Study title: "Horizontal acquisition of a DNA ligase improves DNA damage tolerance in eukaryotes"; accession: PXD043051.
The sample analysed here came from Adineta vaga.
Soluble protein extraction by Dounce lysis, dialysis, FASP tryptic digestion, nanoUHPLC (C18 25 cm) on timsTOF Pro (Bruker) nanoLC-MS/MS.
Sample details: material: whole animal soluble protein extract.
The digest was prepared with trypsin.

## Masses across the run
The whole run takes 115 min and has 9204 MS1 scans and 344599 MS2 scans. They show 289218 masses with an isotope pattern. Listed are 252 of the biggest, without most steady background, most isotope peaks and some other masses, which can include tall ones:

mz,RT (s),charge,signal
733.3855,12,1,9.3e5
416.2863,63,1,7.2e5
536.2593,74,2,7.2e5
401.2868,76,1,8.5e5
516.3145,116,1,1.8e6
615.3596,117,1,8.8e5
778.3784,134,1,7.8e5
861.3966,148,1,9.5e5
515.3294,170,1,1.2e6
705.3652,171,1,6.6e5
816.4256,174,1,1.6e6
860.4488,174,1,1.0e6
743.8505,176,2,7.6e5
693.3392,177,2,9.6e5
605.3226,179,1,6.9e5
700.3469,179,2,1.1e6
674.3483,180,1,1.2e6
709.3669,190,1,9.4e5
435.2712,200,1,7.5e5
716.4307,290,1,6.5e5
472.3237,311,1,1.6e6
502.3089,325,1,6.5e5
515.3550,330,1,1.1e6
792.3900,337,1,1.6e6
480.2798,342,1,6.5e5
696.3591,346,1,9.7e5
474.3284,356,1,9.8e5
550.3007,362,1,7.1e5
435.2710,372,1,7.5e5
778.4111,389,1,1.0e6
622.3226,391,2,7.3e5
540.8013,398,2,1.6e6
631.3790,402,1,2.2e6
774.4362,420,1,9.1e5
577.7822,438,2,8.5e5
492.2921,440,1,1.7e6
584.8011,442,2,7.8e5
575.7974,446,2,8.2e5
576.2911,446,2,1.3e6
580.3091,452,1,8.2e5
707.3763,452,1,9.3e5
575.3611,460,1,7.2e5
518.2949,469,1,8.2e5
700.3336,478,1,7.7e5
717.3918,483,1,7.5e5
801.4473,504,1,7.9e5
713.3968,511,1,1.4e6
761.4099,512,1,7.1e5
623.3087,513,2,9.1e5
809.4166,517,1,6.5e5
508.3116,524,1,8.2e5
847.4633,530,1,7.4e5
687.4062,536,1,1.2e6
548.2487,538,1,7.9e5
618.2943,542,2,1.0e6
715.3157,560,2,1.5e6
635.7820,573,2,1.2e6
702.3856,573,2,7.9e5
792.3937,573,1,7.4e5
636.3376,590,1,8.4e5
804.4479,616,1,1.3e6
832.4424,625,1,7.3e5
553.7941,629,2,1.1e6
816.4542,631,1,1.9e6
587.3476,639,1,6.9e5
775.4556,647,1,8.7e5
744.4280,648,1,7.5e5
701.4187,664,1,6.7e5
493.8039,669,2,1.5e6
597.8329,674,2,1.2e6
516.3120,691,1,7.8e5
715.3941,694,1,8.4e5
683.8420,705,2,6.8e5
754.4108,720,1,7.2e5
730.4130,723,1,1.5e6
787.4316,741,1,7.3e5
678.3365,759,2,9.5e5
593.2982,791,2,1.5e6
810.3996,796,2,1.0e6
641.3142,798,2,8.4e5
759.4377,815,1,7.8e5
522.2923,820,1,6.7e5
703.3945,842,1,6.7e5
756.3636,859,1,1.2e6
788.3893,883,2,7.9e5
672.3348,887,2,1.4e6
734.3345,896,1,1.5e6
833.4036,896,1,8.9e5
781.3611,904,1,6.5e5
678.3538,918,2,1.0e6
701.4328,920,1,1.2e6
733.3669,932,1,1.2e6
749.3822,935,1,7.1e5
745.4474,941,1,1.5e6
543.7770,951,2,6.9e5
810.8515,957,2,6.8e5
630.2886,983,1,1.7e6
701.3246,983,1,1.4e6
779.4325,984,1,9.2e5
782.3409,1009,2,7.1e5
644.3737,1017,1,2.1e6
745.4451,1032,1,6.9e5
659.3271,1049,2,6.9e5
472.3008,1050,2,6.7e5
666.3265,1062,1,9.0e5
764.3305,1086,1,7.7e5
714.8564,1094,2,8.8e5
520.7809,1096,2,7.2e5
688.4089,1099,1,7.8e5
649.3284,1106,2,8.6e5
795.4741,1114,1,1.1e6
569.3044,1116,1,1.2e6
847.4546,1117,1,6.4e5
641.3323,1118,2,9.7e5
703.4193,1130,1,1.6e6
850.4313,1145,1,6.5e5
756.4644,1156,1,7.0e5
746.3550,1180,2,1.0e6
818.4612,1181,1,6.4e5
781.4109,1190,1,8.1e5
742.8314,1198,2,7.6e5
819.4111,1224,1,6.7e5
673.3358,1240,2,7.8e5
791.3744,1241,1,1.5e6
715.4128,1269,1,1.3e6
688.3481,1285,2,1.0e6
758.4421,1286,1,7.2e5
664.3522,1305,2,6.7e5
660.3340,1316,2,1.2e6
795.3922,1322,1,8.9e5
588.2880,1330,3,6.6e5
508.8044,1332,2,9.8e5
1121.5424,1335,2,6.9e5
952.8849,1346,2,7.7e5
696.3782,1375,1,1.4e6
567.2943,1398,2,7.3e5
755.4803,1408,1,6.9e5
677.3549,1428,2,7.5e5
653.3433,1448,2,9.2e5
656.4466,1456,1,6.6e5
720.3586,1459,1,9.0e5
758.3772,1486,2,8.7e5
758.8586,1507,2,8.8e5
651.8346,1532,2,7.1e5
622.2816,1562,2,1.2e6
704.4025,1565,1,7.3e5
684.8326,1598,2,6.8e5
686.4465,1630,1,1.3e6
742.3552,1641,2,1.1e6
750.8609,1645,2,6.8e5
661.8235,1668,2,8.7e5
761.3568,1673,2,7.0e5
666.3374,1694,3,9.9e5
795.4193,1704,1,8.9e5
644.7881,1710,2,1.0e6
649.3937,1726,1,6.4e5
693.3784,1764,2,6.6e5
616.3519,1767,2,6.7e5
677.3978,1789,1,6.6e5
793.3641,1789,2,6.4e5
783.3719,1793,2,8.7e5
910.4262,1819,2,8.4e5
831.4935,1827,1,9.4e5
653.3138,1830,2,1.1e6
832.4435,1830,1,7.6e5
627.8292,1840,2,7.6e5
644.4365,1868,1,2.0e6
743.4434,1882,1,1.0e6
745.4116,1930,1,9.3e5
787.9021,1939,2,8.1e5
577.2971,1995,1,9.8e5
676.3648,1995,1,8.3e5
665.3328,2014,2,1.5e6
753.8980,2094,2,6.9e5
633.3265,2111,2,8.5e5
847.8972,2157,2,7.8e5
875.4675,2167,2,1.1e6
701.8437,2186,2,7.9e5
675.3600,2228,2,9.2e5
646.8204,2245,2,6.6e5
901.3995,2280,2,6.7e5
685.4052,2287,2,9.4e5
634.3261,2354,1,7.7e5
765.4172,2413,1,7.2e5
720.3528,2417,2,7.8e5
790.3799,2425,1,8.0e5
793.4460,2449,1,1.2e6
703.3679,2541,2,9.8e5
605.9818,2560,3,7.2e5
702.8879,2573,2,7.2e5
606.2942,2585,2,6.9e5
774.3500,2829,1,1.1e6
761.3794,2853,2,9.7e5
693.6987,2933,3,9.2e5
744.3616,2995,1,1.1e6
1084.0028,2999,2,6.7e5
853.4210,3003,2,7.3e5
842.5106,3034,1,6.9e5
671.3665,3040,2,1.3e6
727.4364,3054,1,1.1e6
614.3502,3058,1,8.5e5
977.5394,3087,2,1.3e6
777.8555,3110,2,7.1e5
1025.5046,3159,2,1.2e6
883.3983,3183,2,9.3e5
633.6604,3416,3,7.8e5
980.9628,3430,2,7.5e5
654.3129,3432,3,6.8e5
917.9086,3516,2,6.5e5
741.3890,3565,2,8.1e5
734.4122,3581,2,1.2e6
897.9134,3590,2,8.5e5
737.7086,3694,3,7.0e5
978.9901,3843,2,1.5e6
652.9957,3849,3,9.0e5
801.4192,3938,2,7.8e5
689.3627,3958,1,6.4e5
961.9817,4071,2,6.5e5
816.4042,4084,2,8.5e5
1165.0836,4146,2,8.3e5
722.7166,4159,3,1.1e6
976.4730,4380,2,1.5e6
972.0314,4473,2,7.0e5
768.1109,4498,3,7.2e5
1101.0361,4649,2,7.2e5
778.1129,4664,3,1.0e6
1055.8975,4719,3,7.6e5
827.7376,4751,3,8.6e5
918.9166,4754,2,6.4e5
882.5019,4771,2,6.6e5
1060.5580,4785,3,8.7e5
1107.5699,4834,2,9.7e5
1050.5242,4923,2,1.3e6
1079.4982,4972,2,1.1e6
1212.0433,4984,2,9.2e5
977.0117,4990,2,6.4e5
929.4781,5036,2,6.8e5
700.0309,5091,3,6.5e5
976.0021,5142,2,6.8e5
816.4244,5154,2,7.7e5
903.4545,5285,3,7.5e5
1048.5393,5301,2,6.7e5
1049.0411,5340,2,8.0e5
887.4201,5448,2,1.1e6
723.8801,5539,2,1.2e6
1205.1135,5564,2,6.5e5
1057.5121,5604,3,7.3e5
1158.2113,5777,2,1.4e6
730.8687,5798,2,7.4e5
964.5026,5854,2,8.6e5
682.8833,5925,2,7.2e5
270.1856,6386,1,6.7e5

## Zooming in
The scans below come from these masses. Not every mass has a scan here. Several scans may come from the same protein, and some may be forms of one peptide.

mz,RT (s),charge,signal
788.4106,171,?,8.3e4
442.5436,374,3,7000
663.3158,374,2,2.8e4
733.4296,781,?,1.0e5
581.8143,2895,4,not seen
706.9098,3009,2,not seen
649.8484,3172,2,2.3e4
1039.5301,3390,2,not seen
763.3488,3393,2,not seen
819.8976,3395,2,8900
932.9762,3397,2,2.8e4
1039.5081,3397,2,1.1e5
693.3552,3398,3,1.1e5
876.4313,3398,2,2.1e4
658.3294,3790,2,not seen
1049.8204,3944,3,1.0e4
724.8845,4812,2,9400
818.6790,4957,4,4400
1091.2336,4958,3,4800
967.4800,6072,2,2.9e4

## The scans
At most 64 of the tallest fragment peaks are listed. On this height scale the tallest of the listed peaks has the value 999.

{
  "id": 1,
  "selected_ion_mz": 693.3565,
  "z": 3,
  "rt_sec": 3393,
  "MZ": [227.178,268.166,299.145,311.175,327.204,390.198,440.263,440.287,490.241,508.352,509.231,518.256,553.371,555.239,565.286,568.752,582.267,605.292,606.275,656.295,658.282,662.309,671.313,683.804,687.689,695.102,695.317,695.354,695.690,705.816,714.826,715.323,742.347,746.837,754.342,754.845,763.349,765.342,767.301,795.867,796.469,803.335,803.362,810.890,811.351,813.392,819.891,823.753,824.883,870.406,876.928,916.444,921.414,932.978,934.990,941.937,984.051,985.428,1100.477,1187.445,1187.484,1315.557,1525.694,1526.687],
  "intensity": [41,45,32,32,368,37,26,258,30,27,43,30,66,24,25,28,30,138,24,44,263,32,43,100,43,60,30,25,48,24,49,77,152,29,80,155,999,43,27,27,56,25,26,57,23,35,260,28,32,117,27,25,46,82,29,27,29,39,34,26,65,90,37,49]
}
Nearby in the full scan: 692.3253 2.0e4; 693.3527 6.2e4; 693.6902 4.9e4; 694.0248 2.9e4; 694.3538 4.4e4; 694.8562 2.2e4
Explained peaks:
390.198	y3 +NEK
518.256	y4 +Q
605.292	y5 +S
742.347	y6 +H
813.392	y7 +A
870.406	y8 +G
985.428	y9 +D
1100.477	y10 +D
1187.484	y11 +S
1315.557	y13 +GA
658.282	y13(2+)
714.826	y14(2+) +I
1525.694	y15 +P
763.349	y15(2+)
819.891	y16(2+) +L
932.978	y18(2+) +LL
327.204	b3 +NVL
440.287	b4 +L
553.371	b5 +L
705.816	y14-H2O(2+)
754.342	y15-H2O(2+)
754.845	y15-NH3(2+)
810.890	y16-H2O(2+)
687.689	precursor-NH3(3+)
227.178	internal LL
268.166	internal PIG
715.323	y14(2+) isotope
1526.687	y15 isotope
Proposed sequence: NVLLLPIGASDDGAHSQNEK, 0.99
Protein: Peptidase M20 dimerisation domain-containing protein (XAT740_LOCUS49855, A0A816C1W4, Adineta ricciae)

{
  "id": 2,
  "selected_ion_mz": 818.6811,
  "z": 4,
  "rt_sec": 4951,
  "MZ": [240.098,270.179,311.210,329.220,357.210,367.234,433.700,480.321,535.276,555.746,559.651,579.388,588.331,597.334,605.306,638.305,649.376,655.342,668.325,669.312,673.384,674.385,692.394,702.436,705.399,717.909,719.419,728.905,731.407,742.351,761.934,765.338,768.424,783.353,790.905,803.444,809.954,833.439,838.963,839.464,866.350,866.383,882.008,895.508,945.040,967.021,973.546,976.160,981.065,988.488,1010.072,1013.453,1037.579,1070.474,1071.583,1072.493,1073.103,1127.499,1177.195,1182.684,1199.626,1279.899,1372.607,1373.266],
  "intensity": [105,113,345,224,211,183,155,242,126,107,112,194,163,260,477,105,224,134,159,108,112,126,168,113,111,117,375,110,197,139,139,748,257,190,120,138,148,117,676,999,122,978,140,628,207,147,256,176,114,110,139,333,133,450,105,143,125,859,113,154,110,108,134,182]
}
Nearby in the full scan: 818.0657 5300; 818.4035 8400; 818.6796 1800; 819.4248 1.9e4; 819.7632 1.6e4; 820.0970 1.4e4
Explained peaks:
605.306	y5
765.338	y6 +C[Carbamidomethyl]
866.383	y7 +T
433.700	y7(2+)
1013.453	y8 +F
1070.474	y9 +G
1127.499	y10 +G
945.040	b17(2+)
973.546	b18(2+) +G
649.376	b18(3+)
1037.579	b20(2+) +AG
1073.103	b21(2+) +A
555.746	y10-NH3(2+)
270.179	internal VVA
367.234	internal PVVA
480.321	internal PVVAI
Proposed sequence: KIPDDLEIEDKPVVAIIGAGAGGFTC[Carbamidomethyl]ADMLR, 0.90
Protein: Rieske domain-containing protein (XAT740_LOCUS34924, A0A815M520, Adineta ricciae)

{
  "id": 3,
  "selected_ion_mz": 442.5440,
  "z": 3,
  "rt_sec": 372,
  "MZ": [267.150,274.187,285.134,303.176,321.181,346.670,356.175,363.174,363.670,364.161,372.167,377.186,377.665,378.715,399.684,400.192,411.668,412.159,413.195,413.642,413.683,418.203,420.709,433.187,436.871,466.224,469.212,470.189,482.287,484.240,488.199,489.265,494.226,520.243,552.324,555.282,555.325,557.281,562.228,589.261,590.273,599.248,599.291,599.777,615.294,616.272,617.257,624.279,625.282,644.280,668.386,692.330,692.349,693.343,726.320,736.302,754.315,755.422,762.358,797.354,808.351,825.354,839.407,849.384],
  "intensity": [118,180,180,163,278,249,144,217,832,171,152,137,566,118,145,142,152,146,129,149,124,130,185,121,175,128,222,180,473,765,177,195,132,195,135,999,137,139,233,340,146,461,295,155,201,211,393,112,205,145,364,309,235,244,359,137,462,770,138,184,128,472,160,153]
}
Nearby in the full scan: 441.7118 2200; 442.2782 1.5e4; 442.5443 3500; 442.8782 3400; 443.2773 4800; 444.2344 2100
Explained peaks:
321.181	y3 +SSK
484.240	y4 +Y
555.282	y5 +A
692.330	y6 +H
346.670	y6(2+)
839.407	y7 +F
599.291	y10(2+) +DDK
466.224	y4-H2O
590.273	y10-H2O(2+)
469.212	b4-H2O
470.189	b4-NH3
616.272	b5-H2O
617.257	b5-NH3
754.315	b6-NH3
377.665	b6-NH3(2+)
825.354	b7-NH3
494.226	b8-H2O(2+)
436.871	precursor-NH3(3+)
356.175	internal FHA
372.167	internal HAY
Proposed sequence: QDDKFHAYSSK, 0.99
Protein: Rieske domain-containing protein (XAT740_LOCUS34924, A0A815M520, Adineta ricciae)

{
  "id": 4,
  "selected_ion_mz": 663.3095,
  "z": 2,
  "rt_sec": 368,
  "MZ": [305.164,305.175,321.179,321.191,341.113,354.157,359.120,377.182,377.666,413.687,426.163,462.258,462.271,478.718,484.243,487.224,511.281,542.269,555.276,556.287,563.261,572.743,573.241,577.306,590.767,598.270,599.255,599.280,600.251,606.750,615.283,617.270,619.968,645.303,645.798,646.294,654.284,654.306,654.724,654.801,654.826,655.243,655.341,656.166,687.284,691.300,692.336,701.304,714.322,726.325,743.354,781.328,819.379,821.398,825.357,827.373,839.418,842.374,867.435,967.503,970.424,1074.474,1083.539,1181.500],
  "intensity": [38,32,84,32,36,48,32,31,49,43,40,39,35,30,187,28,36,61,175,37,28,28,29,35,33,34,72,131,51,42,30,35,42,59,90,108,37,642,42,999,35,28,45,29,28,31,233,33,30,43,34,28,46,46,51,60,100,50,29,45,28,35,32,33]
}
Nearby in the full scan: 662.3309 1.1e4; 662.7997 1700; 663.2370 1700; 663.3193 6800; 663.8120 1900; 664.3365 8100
The same neutral mass as scan 3, in a different charge state and at about the same time. Recurring here: scan 3's y3, y4, y5, y6, y7 and y10(2+).
Explained peaks:
321.179	y3 +SSK
484.243	y4 +Y
555.276	y5 +A
692.336	y6 +H
839.418	y7 +F
967.503	y8 +K
599.280	y10(2+) +DD
359.120	b3 +QDD
487.224	b4 +K
842.374	b7 +FHA
821.398	y7-H2O
590.767	y10-NH3(2+)
341.113	b3-H2O
377.666	b6-NH3(2+)
825.357	b7-NH3
1074.474	b9-H2O
654.306	precursor-H2O(2+)
654.801	precursor-NH3(2+)
Proposed sequence: QDDKFHAYSSK, 0.99
Protein: Rieske domain-containing protein (XAT740_LOCUS34924, A0A815M520, Adineta ricciae)

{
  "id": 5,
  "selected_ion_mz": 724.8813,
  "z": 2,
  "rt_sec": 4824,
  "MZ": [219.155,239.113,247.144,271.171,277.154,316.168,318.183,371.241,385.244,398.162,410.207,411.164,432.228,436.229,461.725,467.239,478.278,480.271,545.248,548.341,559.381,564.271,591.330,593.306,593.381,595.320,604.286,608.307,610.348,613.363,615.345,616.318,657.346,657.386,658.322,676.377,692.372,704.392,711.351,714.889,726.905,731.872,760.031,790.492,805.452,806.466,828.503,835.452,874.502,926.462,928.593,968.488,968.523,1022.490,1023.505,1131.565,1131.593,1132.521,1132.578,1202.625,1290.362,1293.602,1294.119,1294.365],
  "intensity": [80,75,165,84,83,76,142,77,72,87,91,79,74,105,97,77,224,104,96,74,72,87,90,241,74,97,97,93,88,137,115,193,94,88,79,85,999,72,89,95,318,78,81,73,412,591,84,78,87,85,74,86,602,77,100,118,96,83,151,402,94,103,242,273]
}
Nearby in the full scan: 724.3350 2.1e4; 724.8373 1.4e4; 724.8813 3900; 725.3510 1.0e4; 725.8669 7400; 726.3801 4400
Explained peaks:
478.278	y4
593.306	y5 +D
692.372	y6 +V
805.452	y7 +I
968.523	y8 +Y
1131.593	y9 +Y
1202.625	y10 +A
247.144	b2 +FV
318.183	b3 +A
Proposed sequence: FVAYYIVDGFVR, 0.99
Protein: Rieske domain-containing protein (XAT740_LOCUS34924, A0A815M520, Adineta ricciae)

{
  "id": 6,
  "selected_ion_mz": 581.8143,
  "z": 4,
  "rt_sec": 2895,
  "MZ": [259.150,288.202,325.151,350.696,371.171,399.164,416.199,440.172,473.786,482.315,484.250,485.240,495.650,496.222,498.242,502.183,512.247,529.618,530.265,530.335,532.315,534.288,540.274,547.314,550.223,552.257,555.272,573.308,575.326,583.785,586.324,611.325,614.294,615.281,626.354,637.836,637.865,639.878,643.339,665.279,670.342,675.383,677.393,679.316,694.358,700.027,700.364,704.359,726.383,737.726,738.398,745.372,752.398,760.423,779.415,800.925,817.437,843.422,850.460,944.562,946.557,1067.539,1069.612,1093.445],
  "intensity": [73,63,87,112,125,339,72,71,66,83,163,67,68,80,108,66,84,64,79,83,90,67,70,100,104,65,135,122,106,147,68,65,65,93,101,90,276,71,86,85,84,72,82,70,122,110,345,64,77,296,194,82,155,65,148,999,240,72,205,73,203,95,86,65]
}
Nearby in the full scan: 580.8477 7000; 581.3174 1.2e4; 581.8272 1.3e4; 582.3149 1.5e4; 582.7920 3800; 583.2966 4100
Explained peaks: none made
Proposed sequence: no reliable match

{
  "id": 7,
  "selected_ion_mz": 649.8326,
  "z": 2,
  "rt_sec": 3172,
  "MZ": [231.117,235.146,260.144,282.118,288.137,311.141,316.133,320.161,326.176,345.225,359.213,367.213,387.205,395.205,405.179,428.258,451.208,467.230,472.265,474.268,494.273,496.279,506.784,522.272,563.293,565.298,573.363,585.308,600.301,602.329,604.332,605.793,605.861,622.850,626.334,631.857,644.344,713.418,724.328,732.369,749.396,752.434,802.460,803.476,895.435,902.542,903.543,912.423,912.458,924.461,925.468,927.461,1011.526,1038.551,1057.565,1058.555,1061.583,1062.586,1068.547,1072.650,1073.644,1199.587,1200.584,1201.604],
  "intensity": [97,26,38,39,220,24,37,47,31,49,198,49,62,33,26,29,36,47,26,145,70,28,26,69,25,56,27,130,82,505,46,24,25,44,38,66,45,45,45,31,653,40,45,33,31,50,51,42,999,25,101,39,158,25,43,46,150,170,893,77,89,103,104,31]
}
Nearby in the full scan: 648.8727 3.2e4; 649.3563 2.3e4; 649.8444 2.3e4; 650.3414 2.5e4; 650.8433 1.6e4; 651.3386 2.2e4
Explained peaks:
345.225	y3 +VAR
474.268	y4 +E
602.329	y5 +Q
749.396	y6 +F
912.458	y7 +Y
1011.526	y8 +V
1068.547	y9 +G
1199.587	y10 +M
600.301	y10(2+)
231.117	b2 +VM
288.137	b3 +G
387.205	b4 +V
732.369	y6-NH3
895.435	y7-NH3
260.144	a3
359.213	a4
311.141	internal YF
320.161	internal GVY
405.179	internal FQE
467.230	internal GVYF
1200.584	y10 isotope
Proposed sequence: VMGVYFQEVAR, 0.99
Protein: Peptidase M20 dimerisation domain-containing protein (XAT740_LOCUS49855, A0A816C1W4, Adineta ricciae)

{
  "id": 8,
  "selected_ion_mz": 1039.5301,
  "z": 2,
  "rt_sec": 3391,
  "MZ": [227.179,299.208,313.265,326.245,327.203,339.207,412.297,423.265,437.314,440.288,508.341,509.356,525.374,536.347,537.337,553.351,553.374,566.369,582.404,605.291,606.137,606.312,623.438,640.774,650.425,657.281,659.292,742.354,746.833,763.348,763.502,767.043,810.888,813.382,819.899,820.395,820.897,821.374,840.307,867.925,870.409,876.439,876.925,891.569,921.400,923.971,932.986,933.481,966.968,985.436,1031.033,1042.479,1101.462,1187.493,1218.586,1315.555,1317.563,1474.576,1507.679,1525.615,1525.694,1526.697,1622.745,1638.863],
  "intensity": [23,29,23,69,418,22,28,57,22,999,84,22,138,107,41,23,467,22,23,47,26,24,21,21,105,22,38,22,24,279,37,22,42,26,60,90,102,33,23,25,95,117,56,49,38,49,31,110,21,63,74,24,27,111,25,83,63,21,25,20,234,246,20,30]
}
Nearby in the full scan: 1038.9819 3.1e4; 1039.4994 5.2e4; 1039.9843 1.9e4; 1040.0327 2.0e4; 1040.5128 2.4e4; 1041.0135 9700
Same neutral mass as scan 1, at another charge and at about the same time. The peaks in common include scan 1's y8, y9, y11, y13, y15, y15(2+), y16(2+) and y18(2+).
Explained peaks:
605.291	y5
742.354	y6 +H
813.382	y7 +A
870.409	y8 +G
985.436	y9 +D
1187.493	y11 +SD
1315.555	y13 +GA
1525.694	y15 +PI
763.348	y15(2+)
819.899	y16(2+) +L
876.439	y17(2+) +L
932.986	y18(2+) +L
327.203	b3 +NVL
440.288	b4 +L
553.374	b5 +L
650.425	b6 +P
763.502	b7 +I
891.569	b9 +GA
1507.679	y15-H2O
810.888	y16-H2O(2+)
867.925	y17-NH3(2+)
923.971	y18-H2O(2+)
423.265	b4-NH3
536.347	b5-NH3
299.208	a3
525.374	a5
326.245	internal VLL
437.314	internal LLLP
820.395	y16(2+) isotope
820.897	y16(2+) 2nd isotope
1526.697	y15 isotope
Proposed sequence: NVLLLPIGASDDGAHSQNEK, 0.99
Protein: Peptidase M20 dimerisation domain-containing protein (XAT740_LOCUS49855, A0A816C1W4, Adineta ricciae)

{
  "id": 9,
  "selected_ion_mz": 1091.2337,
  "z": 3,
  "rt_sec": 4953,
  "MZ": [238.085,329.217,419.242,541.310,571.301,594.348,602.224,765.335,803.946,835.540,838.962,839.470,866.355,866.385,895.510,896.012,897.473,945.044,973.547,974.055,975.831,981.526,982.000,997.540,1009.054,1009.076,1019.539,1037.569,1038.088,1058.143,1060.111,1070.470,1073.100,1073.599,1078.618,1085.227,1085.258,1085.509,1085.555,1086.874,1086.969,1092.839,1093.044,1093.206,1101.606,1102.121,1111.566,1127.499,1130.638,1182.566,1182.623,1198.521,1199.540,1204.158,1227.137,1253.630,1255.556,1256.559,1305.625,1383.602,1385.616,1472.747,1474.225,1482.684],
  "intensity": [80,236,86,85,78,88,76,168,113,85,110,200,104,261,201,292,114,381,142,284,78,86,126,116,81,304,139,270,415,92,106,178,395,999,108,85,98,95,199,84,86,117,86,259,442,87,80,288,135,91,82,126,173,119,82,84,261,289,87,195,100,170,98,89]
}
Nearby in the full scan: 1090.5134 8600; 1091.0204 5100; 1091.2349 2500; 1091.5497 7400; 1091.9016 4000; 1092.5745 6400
The same neutral mass as scan 2, in a different charge state and at about the same time. The peaks in common include scan 2's b17(2+), b18(2+), b20(2+), b21(2+), y6, y7, y9 and y10.
Explained peaks:
419.242	y3 +MLR
765.335	y6 +C[Carbamidomethyl]AD
866.385	y7 +T
1070.470	y9 +GF
1127.499	y10 +G
1198.521	y11 +A
1255.556	y12 +G
1383.602	y14 +GA
945.044	b17(2+)
973.547	b18(2+) +G
1009.054	b19(2+) +A
1037.569	b20(2+) +G
1073.100	b21(2+) +A
1101.606	b22(2+) +G
1085.227	precursor-H2O(3+)
1085.555	precursor-NH3(3+)
974.055	b18(2+) isotope
1073.599	b21(2+) isotope
1256.559	y12 isotope
Proposed sequence: KIPDDLEIEDKPVVAIIGAGAGGFTC[Carbamidomethyl]ADMLR, 0.90
Protein: Rieske domain-containing protein (XAT740_LOCUS34924, A0A815M520, Adineta ricciae)

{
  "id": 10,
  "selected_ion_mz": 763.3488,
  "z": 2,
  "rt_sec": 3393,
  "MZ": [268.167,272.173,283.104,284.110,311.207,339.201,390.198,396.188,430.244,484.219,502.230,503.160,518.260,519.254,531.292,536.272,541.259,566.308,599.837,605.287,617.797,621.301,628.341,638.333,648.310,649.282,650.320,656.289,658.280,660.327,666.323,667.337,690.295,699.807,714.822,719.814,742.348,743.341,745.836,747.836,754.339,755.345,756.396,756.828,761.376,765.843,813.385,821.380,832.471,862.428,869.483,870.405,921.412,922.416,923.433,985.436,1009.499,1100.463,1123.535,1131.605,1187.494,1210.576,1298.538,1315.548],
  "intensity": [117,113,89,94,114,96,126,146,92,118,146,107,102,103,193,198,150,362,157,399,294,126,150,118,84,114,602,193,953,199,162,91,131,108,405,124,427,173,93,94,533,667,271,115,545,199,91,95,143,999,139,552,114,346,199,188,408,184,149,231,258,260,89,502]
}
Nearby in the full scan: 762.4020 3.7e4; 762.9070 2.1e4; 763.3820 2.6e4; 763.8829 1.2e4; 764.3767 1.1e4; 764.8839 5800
Compared with scan 8, the neutral mass is about 552.36 Da lighter. The peaks in common include scan 8's y5, y6, y7, y8, y9, y11 and y13. Shifted by that mass: that scan's b9 to 339.201 (b4 here).
Explained peaks:
390.198	y3 +NEK
518.260	y4 +Q
605.287	y5 +S
742.348	y6 +H
813.385	y7 +A
870.405	y8 +G
985.436	y9 +D
1100.463	y10 +D
1187.494	y11 +S
1315.548	y13 +GA
658.280	y13(2+)
714.822	y14(2+) +I
268.167	b3 +PIG
339.201	b4 +A
541.259	b6 +SD
656.289	b7 +D
921.412	b10 +GAH
690.295	b14(2+)
484.219	y9-H2O(2+)
1298.538	y13-NH3
649.282	y13-H2O(2+)
311.207	a4
754.339	precursor-H2O(2+)
Proposed sequence: PIGASDDGAHSQNEK, 0.99
Protein: Peptidase M20 dimerisation domain-containing protein (XAT740_LOCUS49855, A0A816C1W4, Adineta ricciae)

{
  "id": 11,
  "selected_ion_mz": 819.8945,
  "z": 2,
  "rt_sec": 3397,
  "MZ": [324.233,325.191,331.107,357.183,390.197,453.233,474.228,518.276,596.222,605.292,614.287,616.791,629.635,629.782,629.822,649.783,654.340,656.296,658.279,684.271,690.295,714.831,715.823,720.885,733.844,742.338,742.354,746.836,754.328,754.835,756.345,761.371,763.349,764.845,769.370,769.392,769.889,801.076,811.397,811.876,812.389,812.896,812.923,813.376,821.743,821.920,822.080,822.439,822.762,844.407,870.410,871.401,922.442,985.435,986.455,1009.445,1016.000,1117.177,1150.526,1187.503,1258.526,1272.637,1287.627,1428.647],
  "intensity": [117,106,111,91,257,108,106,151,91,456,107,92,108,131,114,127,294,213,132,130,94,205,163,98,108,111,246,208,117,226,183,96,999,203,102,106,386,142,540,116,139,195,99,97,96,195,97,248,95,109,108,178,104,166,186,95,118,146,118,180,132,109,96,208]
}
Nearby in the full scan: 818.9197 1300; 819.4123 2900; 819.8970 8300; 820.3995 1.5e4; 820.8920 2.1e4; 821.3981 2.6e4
Relative to scan 10, the neutral mass is about 113.09 Da heavier. Shared peaks include that scan's y5, y6, y7, y8, y9, y11, y13(2+) and y14(2+). Shifted by that mass, divided by the ion's charge: scan 10's b6 to 654.340 (b7 here), b7 to 769.370 (b8 here), b14(2+) to 746.836 (b15(2+) here), y13 to 1428.647 (y14 here).
Explained peaks:
390.197	y3 +NEK
605.292	y5 +SQ
742.354	y6 +H
813.376	y7 +A
870.410	y8 +G
985.435	y9 +D
1187.503	y11 +SD
1258.526	y12 +A
658.279	y13(2+) +G
1428.647	y14 +I
714.831	y14(2+)
763.349	y15(2+) +P
324.233	b3 +LPI
654.340	b7
769.370	b8 +D
746.836	b15(2+)
754.328	y15-H2O(2+)
754.835	y15-NH3(2+)
616.791	b13-NH3(2+)
Proposed sequence: LPIGASDDGAHSQNEK, 0.99
Protein: Peptidase M20 dimerisation domain-containing protein (XAT740_LOCUS49855, A0A816C1W4, Adineta ricciae)

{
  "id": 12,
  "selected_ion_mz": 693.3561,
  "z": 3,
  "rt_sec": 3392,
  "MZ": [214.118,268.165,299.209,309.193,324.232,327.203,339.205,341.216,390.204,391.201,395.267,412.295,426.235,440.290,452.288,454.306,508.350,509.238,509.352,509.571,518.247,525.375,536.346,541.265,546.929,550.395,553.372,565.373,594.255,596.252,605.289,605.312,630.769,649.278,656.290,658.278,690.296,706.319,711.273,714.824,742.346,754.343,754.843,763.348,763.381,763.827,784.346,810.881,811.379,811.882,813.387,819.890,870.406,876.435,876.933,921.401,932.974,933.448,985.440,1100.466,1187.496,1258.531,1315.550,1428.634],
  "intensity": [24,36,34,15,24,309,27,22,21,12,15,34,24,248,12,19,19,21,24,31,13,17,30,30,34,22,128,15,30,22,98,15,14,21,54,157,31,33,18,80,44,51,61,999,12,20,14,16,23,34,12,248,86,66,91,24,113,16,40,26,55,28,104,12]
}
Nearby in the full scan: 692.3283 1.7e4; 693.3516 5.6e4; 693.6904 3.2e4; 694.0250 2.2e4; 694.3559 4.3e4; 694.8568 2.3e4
Same neutral mass as scan 8, at another charge and at about the same time. Recurring here: that scan's y8, y9, y11, y13, y15(2+), y16(2+), y17(2+) and y18(2+).
Explained peaks:
390.204	y3 +NEK
605.289	y5 +SQ
742.346	y6 +H
813.387	y7 +A
870.406	y8 +G
985.440	y9 +D
1100.466	y10 +D
1187.496	y11 +S
594.255	y11(2+)
1258.531	y12 +A
1315.550	y13 +G
658.278	y13(2+)
1428.634	y14 +I
714.824	y14(2+)
763.348	y15(2+) +P
819.890	y16(2+) +L
876.435	y17(2+) +L
932.974	y18(2+) +L
214.118	b2 +NV
327.203	b3 +L
440.290	b4 +L
553.372	b5 +L
649.278	y13-H2O(2+)
706.319	y14-NH3(2+)
754.343	y15-H2O(2+)
754.843	y15-NH3(2+)
810.881	y16-H2O(2+)
811.379	y16-NH3(2+)
309.193	b3-H2O
536.346	b5-NH3
299.209	a3
412.295	a4
525.375	a5
268.165	internal PIG
324.232	internal LLP
339.205	internal PIGA
426.235	internal PIGAS
541.265	internal PIGASD
811.882	y16-NH3(2+) isotope
876.933	y17(2+) isotope
Proposed sequence: NVLLLPIGASDDGAHSQNEK, 0.99
Protein: Peptidase M20 dimerisation domain-containing protein (XAT740_LOCUS49855, A0A816C1W4, Adineta ricciae)

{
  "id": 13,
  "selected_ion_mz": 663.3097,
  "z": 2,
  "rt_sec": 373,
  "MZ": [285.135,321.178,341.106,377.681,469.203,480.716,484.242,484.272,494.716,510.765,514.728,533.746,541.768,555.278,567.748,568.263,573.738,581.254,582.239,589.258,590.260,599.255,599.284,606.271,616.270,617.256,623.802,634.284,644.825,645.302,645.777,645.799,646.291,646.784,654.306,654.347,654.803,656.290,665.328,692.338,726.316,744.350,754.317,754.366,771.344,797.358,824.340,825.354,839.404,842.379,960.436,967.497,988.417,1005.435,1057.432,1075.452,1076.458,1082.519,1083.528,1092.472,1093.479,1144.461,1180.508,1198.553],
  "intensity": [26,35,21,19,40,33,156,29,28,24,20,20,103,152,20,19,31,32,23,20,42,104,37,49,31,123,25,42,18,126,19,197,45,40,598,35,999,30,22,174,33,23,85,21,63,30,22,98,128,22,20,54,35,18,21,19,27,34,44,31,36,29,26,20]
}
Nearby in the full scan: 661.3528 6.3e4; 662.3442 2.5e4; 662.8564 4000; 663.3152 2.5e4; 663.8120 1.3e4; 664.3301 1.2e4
Same precursor as scan 4 and at about the same time. Recurring here: scan 4's b7, y3, y4, y5, y6, y7, y8 and y10(2+).
Explained peaks:
321.178	y3 +SSK
484.242	y4 +Y
555.278	y5 +A
692.338	y6 +H
839.404	y7 +F
967.497	y8 +K
1082.519	y9 +D
541.768	y9(2+)
599.284	y10(2+) +D
634.284	b5
771.344	b6 +H
842.379	b7 +A
1005.435	b8 +Y
1092.472	b9 +S
590.260	b10(2+) +S
341.106	b3-H2O
469.203	b4-H2O
616.270	b5-H2O
617.256	b5-NH3
754.317	b6-NH3
825.354	b7-NH3
988.417	b8-NH3
494.716	b8-NH3(2+)
1075.452	b9-NH3
581.254	b10-H2O(2+)
654.306	precursor-H2O(2+)
654.803	precursor-NH3(2+)
285.135	internal FH
1083.528	y9 isotope
1093.479	b9 isotope
Proposed sequence: QDDKFHAYSSK, 0.99
Protein: Rieske domain-containing protein (XAT740_LOCUS34924, A0A815M520, Adineta ricciae)

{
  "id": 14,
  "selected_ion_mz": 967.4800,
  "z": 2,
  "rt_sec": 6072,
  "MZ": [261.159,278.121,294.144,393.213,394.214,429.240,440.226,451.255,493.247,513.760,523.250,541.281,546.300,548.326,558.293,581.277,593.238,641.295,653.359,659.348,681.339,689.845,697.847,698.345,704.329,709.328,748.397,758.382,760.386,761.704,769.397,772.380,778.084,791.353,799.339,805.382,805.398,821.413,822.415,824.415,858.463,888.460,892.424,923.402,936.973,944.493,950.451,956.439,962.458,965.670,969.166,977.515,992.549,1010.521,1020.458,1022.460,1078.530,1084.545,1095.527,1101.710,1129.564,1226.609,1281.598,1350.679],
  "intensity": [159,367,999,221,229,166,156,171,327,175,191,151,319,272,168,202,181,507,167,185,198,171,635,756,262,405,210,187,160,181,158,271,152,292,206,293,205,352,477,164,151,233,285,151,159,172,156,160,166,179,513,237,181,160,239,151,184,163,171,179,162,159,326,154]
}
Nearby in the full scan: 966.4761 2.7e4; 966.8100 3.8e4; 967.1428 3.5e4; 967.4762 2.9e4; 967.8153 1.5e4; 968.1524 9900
Explained peaks: none made
Proposed sequence: no reliable match

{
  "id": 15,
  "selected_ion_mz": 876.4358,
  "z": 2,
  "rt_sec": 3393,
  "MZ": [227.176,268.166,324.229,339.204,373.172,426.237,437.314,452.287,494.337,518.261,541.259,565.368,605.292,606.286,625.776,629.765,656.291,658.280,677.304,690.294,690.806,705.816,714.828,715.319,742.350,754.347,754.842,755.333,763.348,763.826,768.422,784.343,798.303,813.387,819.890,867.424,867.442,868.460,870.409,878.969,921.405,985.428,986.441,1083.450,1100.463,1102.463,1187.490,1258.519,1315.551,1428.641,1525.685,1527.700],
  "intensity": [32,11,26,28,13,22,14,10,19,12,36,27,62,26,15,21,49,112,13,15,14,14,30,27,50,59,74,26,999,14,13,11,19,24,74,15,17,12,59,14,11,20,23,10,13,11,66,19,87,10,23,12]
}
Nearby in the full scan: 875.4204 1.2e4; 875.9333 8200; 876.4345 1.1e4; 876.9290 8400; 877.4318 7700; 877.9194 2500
Against scan 11, the neutral mass is about 113.08 Da heavier. Recurring here: scan 11's y8, y9, y11, y12, y13(2+), y14, y14(2+) and y15(2+). Moved by the same mass: that scan's b3 to 437.314 (b4 here).
Explained peaks:
518.261	y4
605.292	y5 +S
742.350	y6 +H
813.387	y7 +A
870.409	y8 +G
985.428	y9 +D
1100.463	y10 +D
1187.490	y11 +S
1258.519	y12 +A
629.765	y12(2+)
1315.551	y13 +G
658.280	y13(2+)
1428.641	y14 +I
714.828	y14(2+)
1525.685	y15 +P
763.348	y15(2+)
819.890	y16(2+) +L
227.176	b2 +LL
324.229	b3 +P
437.314	b4 +I
494.337	b5 +G
565.368	b6 +A
373.172	y3-NH3
1083.450	y10-NH3
705.816	y14-H2O(2+)
754.347	y15-H2O(2+)
754.842	y15-NH3(2+)
867.424	precursor-H2O(2+)
268.166	internal PIG
339.204	internal PIGA
426.237	internal PIGAS
541.259	internal PIGASD
Proposed sequence: LLPIGASDDGAHSQNEK, 0.99
Protein: Peptidase M20 dimerisation domain-containing protein (XAT740_LOCUS49855, A0A816C1W4, Adineta ricciae)

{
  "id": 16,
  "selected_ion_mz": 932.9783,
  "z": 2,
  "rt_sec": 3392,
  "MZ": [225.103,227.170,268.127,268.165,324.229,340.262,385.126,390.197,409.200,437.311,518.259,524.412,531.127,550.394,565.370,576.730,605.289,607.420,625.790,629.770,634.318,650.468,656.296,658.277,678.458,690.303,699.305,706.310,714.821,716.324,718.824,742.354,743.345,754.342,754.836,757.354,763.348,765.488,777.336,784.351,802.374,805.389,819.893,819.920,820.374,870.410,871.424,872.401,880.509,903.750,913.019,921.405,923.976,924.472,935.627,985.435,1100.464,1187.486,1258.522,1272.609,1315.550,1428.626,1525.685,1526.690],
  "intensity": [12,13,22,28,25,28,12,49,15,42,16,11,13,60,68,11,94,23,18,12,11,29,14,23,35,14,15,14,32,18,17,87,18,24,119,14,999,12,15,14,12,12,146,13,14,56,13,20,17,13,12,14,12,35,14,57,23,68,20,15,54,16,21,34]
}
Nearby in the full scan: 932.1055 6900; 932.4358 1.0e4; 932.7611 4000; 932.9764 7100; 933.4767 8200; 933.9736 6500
Compared with scan 15, the neutral mass is about 113.09 Da heavier. Shared peaks include scan 15's y12(2+), y13, y13(2+), y14, y14(2+), y15, y15(2+) and y16(2+). Shifted by that mass: scan 15's b2 to 340.262 (b3 here), b3 to 437.311 (b4 here), b4 to 550.394 (b5 here), b5 to 607.420 (b6 here), b6 to 678.458 (b7 here).
Explained peaks:
390.197	y3 +NEK
518.259	y4 +Q
605.289	y5 +S
742.354	y6 +H
870.410	y8 +GA
985.435	y9 +D
1100.464	y10 +D
1187.486	y11 +S
1258.522	y12 +A
629.770	y12(2+)
1315.550	y13 +G
658.277	y13(2+)
1428.626	y14 +I
714.821	y14(2+)
1525.685	y15 +P
763.348	y15(2+)
819.893	y16(2+) +L
340.262	b3 +LLL
437.311	b4 +P
550.394	b5 +I
607.420	b6 +G
678.458	b7 +A
765.488	b8 +S
880.509	b9 +D
706.310	y14-NH3(2+)
754.342	y15-H2O(2+)
754.836	y15-NH3(2+)
923.976	precursor-H2O(2+)
924.472	precursor-NH3(2+)
268.165	internal PIG
324.229	internal LLP
1526.690	y15 isotope
Proposed sequence: LLLPIGASDDGAHSQNEK, 0.99
Protein: Peptidase M20 dimerisation domain-containing protein (XAT740_LOCUS49855, A0A816C1W4, Adineta ricciae)

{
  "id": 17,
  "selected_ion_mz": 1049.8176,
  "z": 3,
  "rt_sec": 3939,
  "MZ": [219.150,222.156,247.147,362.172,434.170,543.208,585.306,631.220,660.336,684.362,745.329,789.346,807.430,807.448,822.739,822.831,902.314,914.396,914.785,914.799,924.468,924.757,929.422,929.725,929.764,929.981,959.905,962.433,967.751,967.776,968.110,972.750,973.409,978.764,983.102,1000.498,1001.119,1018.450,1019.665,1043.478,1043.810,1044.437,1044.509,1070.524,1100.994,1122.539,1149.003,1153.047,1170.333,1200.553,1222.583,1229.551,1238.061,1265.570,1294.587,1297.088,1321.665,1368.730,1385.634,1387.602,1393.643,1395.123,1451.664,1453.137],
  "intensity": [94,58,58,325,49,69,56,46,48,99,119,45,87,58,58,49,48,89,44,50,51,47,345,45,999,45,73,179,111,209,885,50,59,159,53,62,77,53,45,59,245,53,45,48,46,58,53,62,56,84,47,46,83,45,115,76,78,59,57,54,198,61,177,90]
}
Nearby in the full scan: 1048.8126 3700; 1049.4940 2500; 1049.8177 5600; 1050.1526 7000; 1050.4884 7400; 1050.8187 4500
Explained peaks: none made
Proposed sequence: unassigned

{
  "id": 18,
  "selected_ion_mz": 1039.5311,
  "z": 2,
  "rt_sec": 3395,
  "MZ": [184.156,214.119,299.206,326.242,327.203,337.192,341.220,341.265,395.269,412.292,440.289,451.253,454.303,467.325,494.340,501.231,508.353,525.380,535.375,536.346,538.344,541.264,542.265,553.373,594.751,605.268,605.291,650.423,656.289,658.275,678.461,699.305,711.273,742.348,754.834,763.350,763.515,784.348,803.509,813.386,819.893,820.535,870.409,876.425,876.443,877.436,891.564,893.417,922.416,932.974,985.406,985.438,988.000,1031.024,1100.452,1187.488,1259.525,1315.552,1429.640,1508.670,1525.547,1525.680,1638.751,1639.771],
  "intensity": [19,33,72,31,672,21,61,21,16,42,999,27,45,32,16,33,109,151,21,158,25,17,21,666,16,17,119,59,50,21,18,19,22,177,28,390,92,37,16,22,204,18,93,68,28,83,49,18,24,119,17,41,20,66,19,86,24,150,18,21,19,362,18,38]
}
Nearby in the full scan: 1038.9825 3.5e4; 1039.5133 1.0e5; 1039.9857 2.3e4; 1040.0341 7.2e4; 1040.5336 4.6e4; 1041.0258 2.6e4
The same neutral mass as scan 1, in a different charge state and at about the same time. Shared peaks include that scan's y9, y11, y13, y13(2+), y15, y15(2+), y16(2+) and y18(2+).
Explained peaks:
605.291	y5
742.348	y6 +H
813.386	y7 +A
870.409	y8 +G
985.438	y9 +D
1100.452	y10 +D
1187.488	y11 +S
1315.552	y13 +GA
658.275	y13(2+)
1525.680	y15 +PI
763.350	y15(2+)
1638.751	y16 +L
819.893	y16(2+)
876.425	y17(2+) +L
932.974	y18(2+) +L
214.119	b2 +NV
327.203	b3 +L
440.289	b4 +L
553.373	b5 +L
650.423	b6 +P
763.515	b7 +I
820.535	b8 +G
891.564	b9 +A
501.231	y4-NH3
1508.670	y15-NH3
754.834	y15-NH3(2+)
536.346	b5-NH3
803.509	b8-NH3
299.206	a3
412.292	a4
525.380	a5
1031.024	precursor-NH3(2+)
326.242	internal VLL
541.264	internal PIGASD
Proposed sequence: NVLLLPIGASDDGAHSQNEK, 0.99
Protein: Peptidase M20 dimerisation domain-containing protein (XAT740_LOCUS49855, A0A816C1W4, Adineta ricciae)

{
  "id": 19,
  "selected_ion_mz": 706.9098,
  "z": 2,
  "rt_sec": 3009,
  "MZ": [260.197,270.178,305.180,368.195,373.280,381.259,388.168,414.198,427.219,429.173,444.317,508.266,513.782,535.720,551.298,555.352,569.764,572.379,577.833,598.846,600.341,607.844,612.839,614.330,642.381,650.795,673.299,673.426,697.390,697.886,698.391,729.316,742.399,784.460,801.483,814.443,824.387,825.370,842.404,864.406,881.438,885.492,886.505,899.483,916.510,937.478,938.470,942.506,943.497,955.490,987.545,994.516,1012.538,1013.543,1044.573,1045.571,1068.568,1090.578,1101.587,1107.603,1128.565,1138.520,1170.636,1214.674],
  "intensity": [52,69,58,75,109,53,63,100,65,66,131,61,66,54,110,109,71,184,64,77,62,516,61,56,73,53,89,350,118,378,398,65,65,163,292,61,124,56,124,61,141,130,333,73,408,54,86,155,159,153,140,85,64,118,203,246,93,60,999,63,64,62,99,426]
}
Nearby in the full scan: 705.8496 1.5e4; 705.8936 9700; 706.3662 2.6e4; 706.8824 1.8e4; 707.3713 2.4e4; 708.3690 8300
Explained peaks:
260.197	y2 +LK
373.280	y3 +L
444.317	y4 +A
572.379	y5 +Q
673.426	y6 +T
801.483	y7 +Q
916.510	y8 +D
987.545	y9 +A
1044.573	y10 +G
1101.587	y11 +G
551.298	y11(2+)
1214.674	y12 +L
607.844	y12(2+)
555.352	y5-NH3
784.460	y7-NH3
899.483	y8-NH3
513.782	y10-H2O(2+)
698.391	precursor-NH3(2+)
1045.571	y10 isotope
Proposed sequence: VVLGGADQTQALLK, 0.75; or another sequence or form, 0.25

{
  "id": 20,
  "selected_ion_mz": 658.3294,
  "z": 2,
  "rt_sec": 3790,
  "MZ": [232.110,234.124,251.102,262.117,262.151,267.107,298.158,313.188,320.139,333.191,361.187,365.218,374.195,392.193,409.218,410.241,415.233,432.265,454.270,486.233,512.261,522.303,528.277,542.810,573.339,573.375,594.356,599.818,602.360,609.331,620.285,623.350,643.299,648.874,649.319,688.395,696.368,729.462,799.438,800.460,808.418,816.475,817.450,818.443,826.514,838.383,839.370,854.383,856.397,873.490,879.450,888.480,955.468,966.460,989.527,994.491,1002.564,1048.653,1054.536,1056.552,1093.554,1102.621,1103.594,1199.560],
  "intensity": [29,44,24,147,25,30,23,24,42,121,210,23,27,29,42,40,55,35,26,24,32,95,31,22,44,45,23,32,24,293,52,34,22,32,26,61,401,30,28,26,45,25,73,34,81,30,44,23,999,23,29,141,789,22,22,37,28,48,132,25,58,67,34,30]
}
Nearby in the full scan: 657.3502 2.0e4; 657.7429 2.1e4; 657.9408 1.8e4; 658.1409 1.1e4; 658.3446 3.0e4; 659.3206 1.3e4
Explained peaks:
262.151	y2 +SR
409.218	y3 +F
522.303	y4 +L
609.331	y5 +S
696.368	y6 +S
856.397	y7 +C[Carbamidomethyl]
955.468	y8 +V
1054.536	y9 +V
262.117	b3 +GGF
361.187	b4 +V
620.285	b6 +VC[Carbamidomethyl]
392.193	y3-NH3
838.383	y7-H2O
839.370	y7-NH3
234.124	a3
333.191	a4
649.319	precursor-H2O(2+)
Proposed sequence: GGFVVC[Carbamidomethyl]SSLFSR, 0.99
Protein: GPR158/179 extracellular domain-containing protein (XAT740_LOCUS40768, A0A815UYN1, Adineta ricciae)

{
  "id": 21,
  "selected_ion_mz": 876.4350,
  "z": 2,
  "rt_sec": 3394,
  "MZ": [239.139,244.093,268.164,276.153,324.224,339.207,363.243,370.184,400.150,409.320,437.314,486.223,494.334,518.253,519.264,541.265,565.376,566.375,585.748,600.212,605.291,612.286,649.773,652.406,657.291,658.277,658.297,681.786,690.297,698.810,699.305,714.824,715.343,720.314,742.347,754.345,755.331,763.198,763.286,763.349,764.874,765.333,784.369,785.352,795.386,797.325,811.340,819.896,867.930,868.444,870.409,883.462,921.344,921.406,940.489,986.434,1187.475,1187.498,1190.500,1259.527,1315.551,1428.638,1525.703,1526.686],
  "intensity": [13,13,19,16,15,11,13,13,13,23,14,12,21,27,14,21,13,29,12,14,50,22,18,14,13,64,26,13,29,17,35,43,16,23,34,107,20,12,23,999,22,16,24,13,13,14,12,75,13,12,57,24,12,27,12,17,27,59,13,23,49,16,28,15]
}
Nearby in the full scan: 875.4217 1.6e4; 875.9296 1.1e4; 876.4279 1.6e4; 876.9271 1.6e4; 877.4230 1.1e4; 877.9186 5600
The same precursor as scan 15 and at about the same time. Recurring here: scan 15's y11, y13, y13(2+), y14, y14(2+), y15, y15(2+) and y16(2+).
Explained peaks:
276.153	y2 +EK
518.253	y4 +QN
605.291	y5 +S
742.347	y6 +H
870.409	y8 +GA
1187.498	y11 +SDD
1315.551	y13 +GA
658.277	y13(2+)
1428.638	y14 +I
714.824	y14(2+)
1525.703	y15 +P
763.349	y15(2+)
819.896	y16(2+) +L
324.224	b3 +LLP
437.314	b4 +I
494.334	b5 +G
565.376	b6 +A
652.406	b7 +S
795.386	y7-H2O
585.748	y11-NH3(2+)
649.773	y13-NH3(2+)
754.345	y15-H2O(2+)
409.320	a4
867.930	precursor-NH3(2+)
244.093	internal NE
268.164	internal PIG
541.265	internal PIGASD
Proposed sequence: LLPIGASDDGAHSQNEK, 0.99
Protein: Peptidase M20 dimerisation domain-containing protein (XAT740_LOCUS49855, A0A816C1W4, Adineta ricciae)

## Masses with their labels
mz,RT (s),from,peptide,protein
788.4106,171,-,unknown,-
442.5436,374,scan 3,QDDKFHAYSSK,Rieske domain-containing protein (A0A815M520)
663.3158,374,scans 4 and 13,QDDKFHAYSSK,Rieske domain-containing protein (A0A815M520)
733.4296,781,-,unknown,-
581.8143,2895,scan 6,unknown,-
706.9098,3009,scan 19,VVLGGADQTQALLK (uncertain),-
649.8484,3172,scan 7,VMGVYFQEVAR,Peptidase M20 dimerisation domain-containing protein (A0A816C1W4)
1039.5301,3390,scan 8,NVLLLPIGASDDGAHSQNEK,Peptidase M20 dimerisation domain-containing protein (A0A816C1W4)
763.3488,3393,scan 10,PIGASDDGAHSQNEK,Peptidase M20 dimerisation domain-containing protein (A0A816C1W4)
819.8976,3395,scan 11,LPIGASDDGAHSQNEK,Peptidase M20 dimerisation domain-containing protein (A0A816C1W4)
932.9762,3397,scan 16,LLLPIGASDDGAHSQNEK,Peptidase M20 dimerisation domain-containing protein (A0A816C1W4)
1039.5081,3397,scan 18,NVLLLPIGASDDGAHSQNEK,Peptidase M20 dimerisation domain-containing protein (A0A816C1W4)
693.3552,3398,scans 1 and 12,NVLLLPIGASDDGAHSQNEK,Peptidase M20 dimerisation domain-containing protein (A0A816C1W4)
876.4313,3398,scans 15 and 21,LLPIGASDDGAHSQNEK,Peptidase M20 dimerisation domain-containing protein (A0A816C1W4)
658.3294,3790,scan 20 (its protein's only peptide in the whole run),GGFVVC[Carbamidomethyl]SSLFSR,GPR158/179 extracellular domain-containing protein (A0A815UYN1) (rests on one peptide)
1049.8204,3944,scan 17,unknown,-
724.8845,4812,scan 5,FVAYYIVDGFVR,Rieske domain-containing protein (A0A815M520)
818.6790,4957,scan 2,KIPDDLEIEDKPVVAIIGAGAGGFTC[Carbamidomethyl]ADMLR,Rieske domain-containing protein (A0A815M520)
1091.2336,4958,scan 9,KIPDDLEIEDKPVVAIIGAGAGGFTC[Carbamidomethyl]ADMLR,Rieske domain-containing protein (A0A815M520)
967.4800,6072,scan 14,unknown,-

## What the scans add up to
- Scans 1, 7, 8, 10, 11, 12, 15, 16, 18 and 21: 6 peptides of Peptidase M20 dimerisation domain-containing protein (XAT740_LOCUS49855, A0A816C1W4, Adineta ricciae). These scans cover residues 434-453 and 465-475 of its 476 residues.
- Scans 2, 3, 4, 5, 9 and 13: 3 peptides of Rieske domain-containing protein (XAT740_LOCUS34924, A0A815M520, Adineta ricciae). These scans cover residues 308-318, 389-419 and 785-796 of its 844 residues.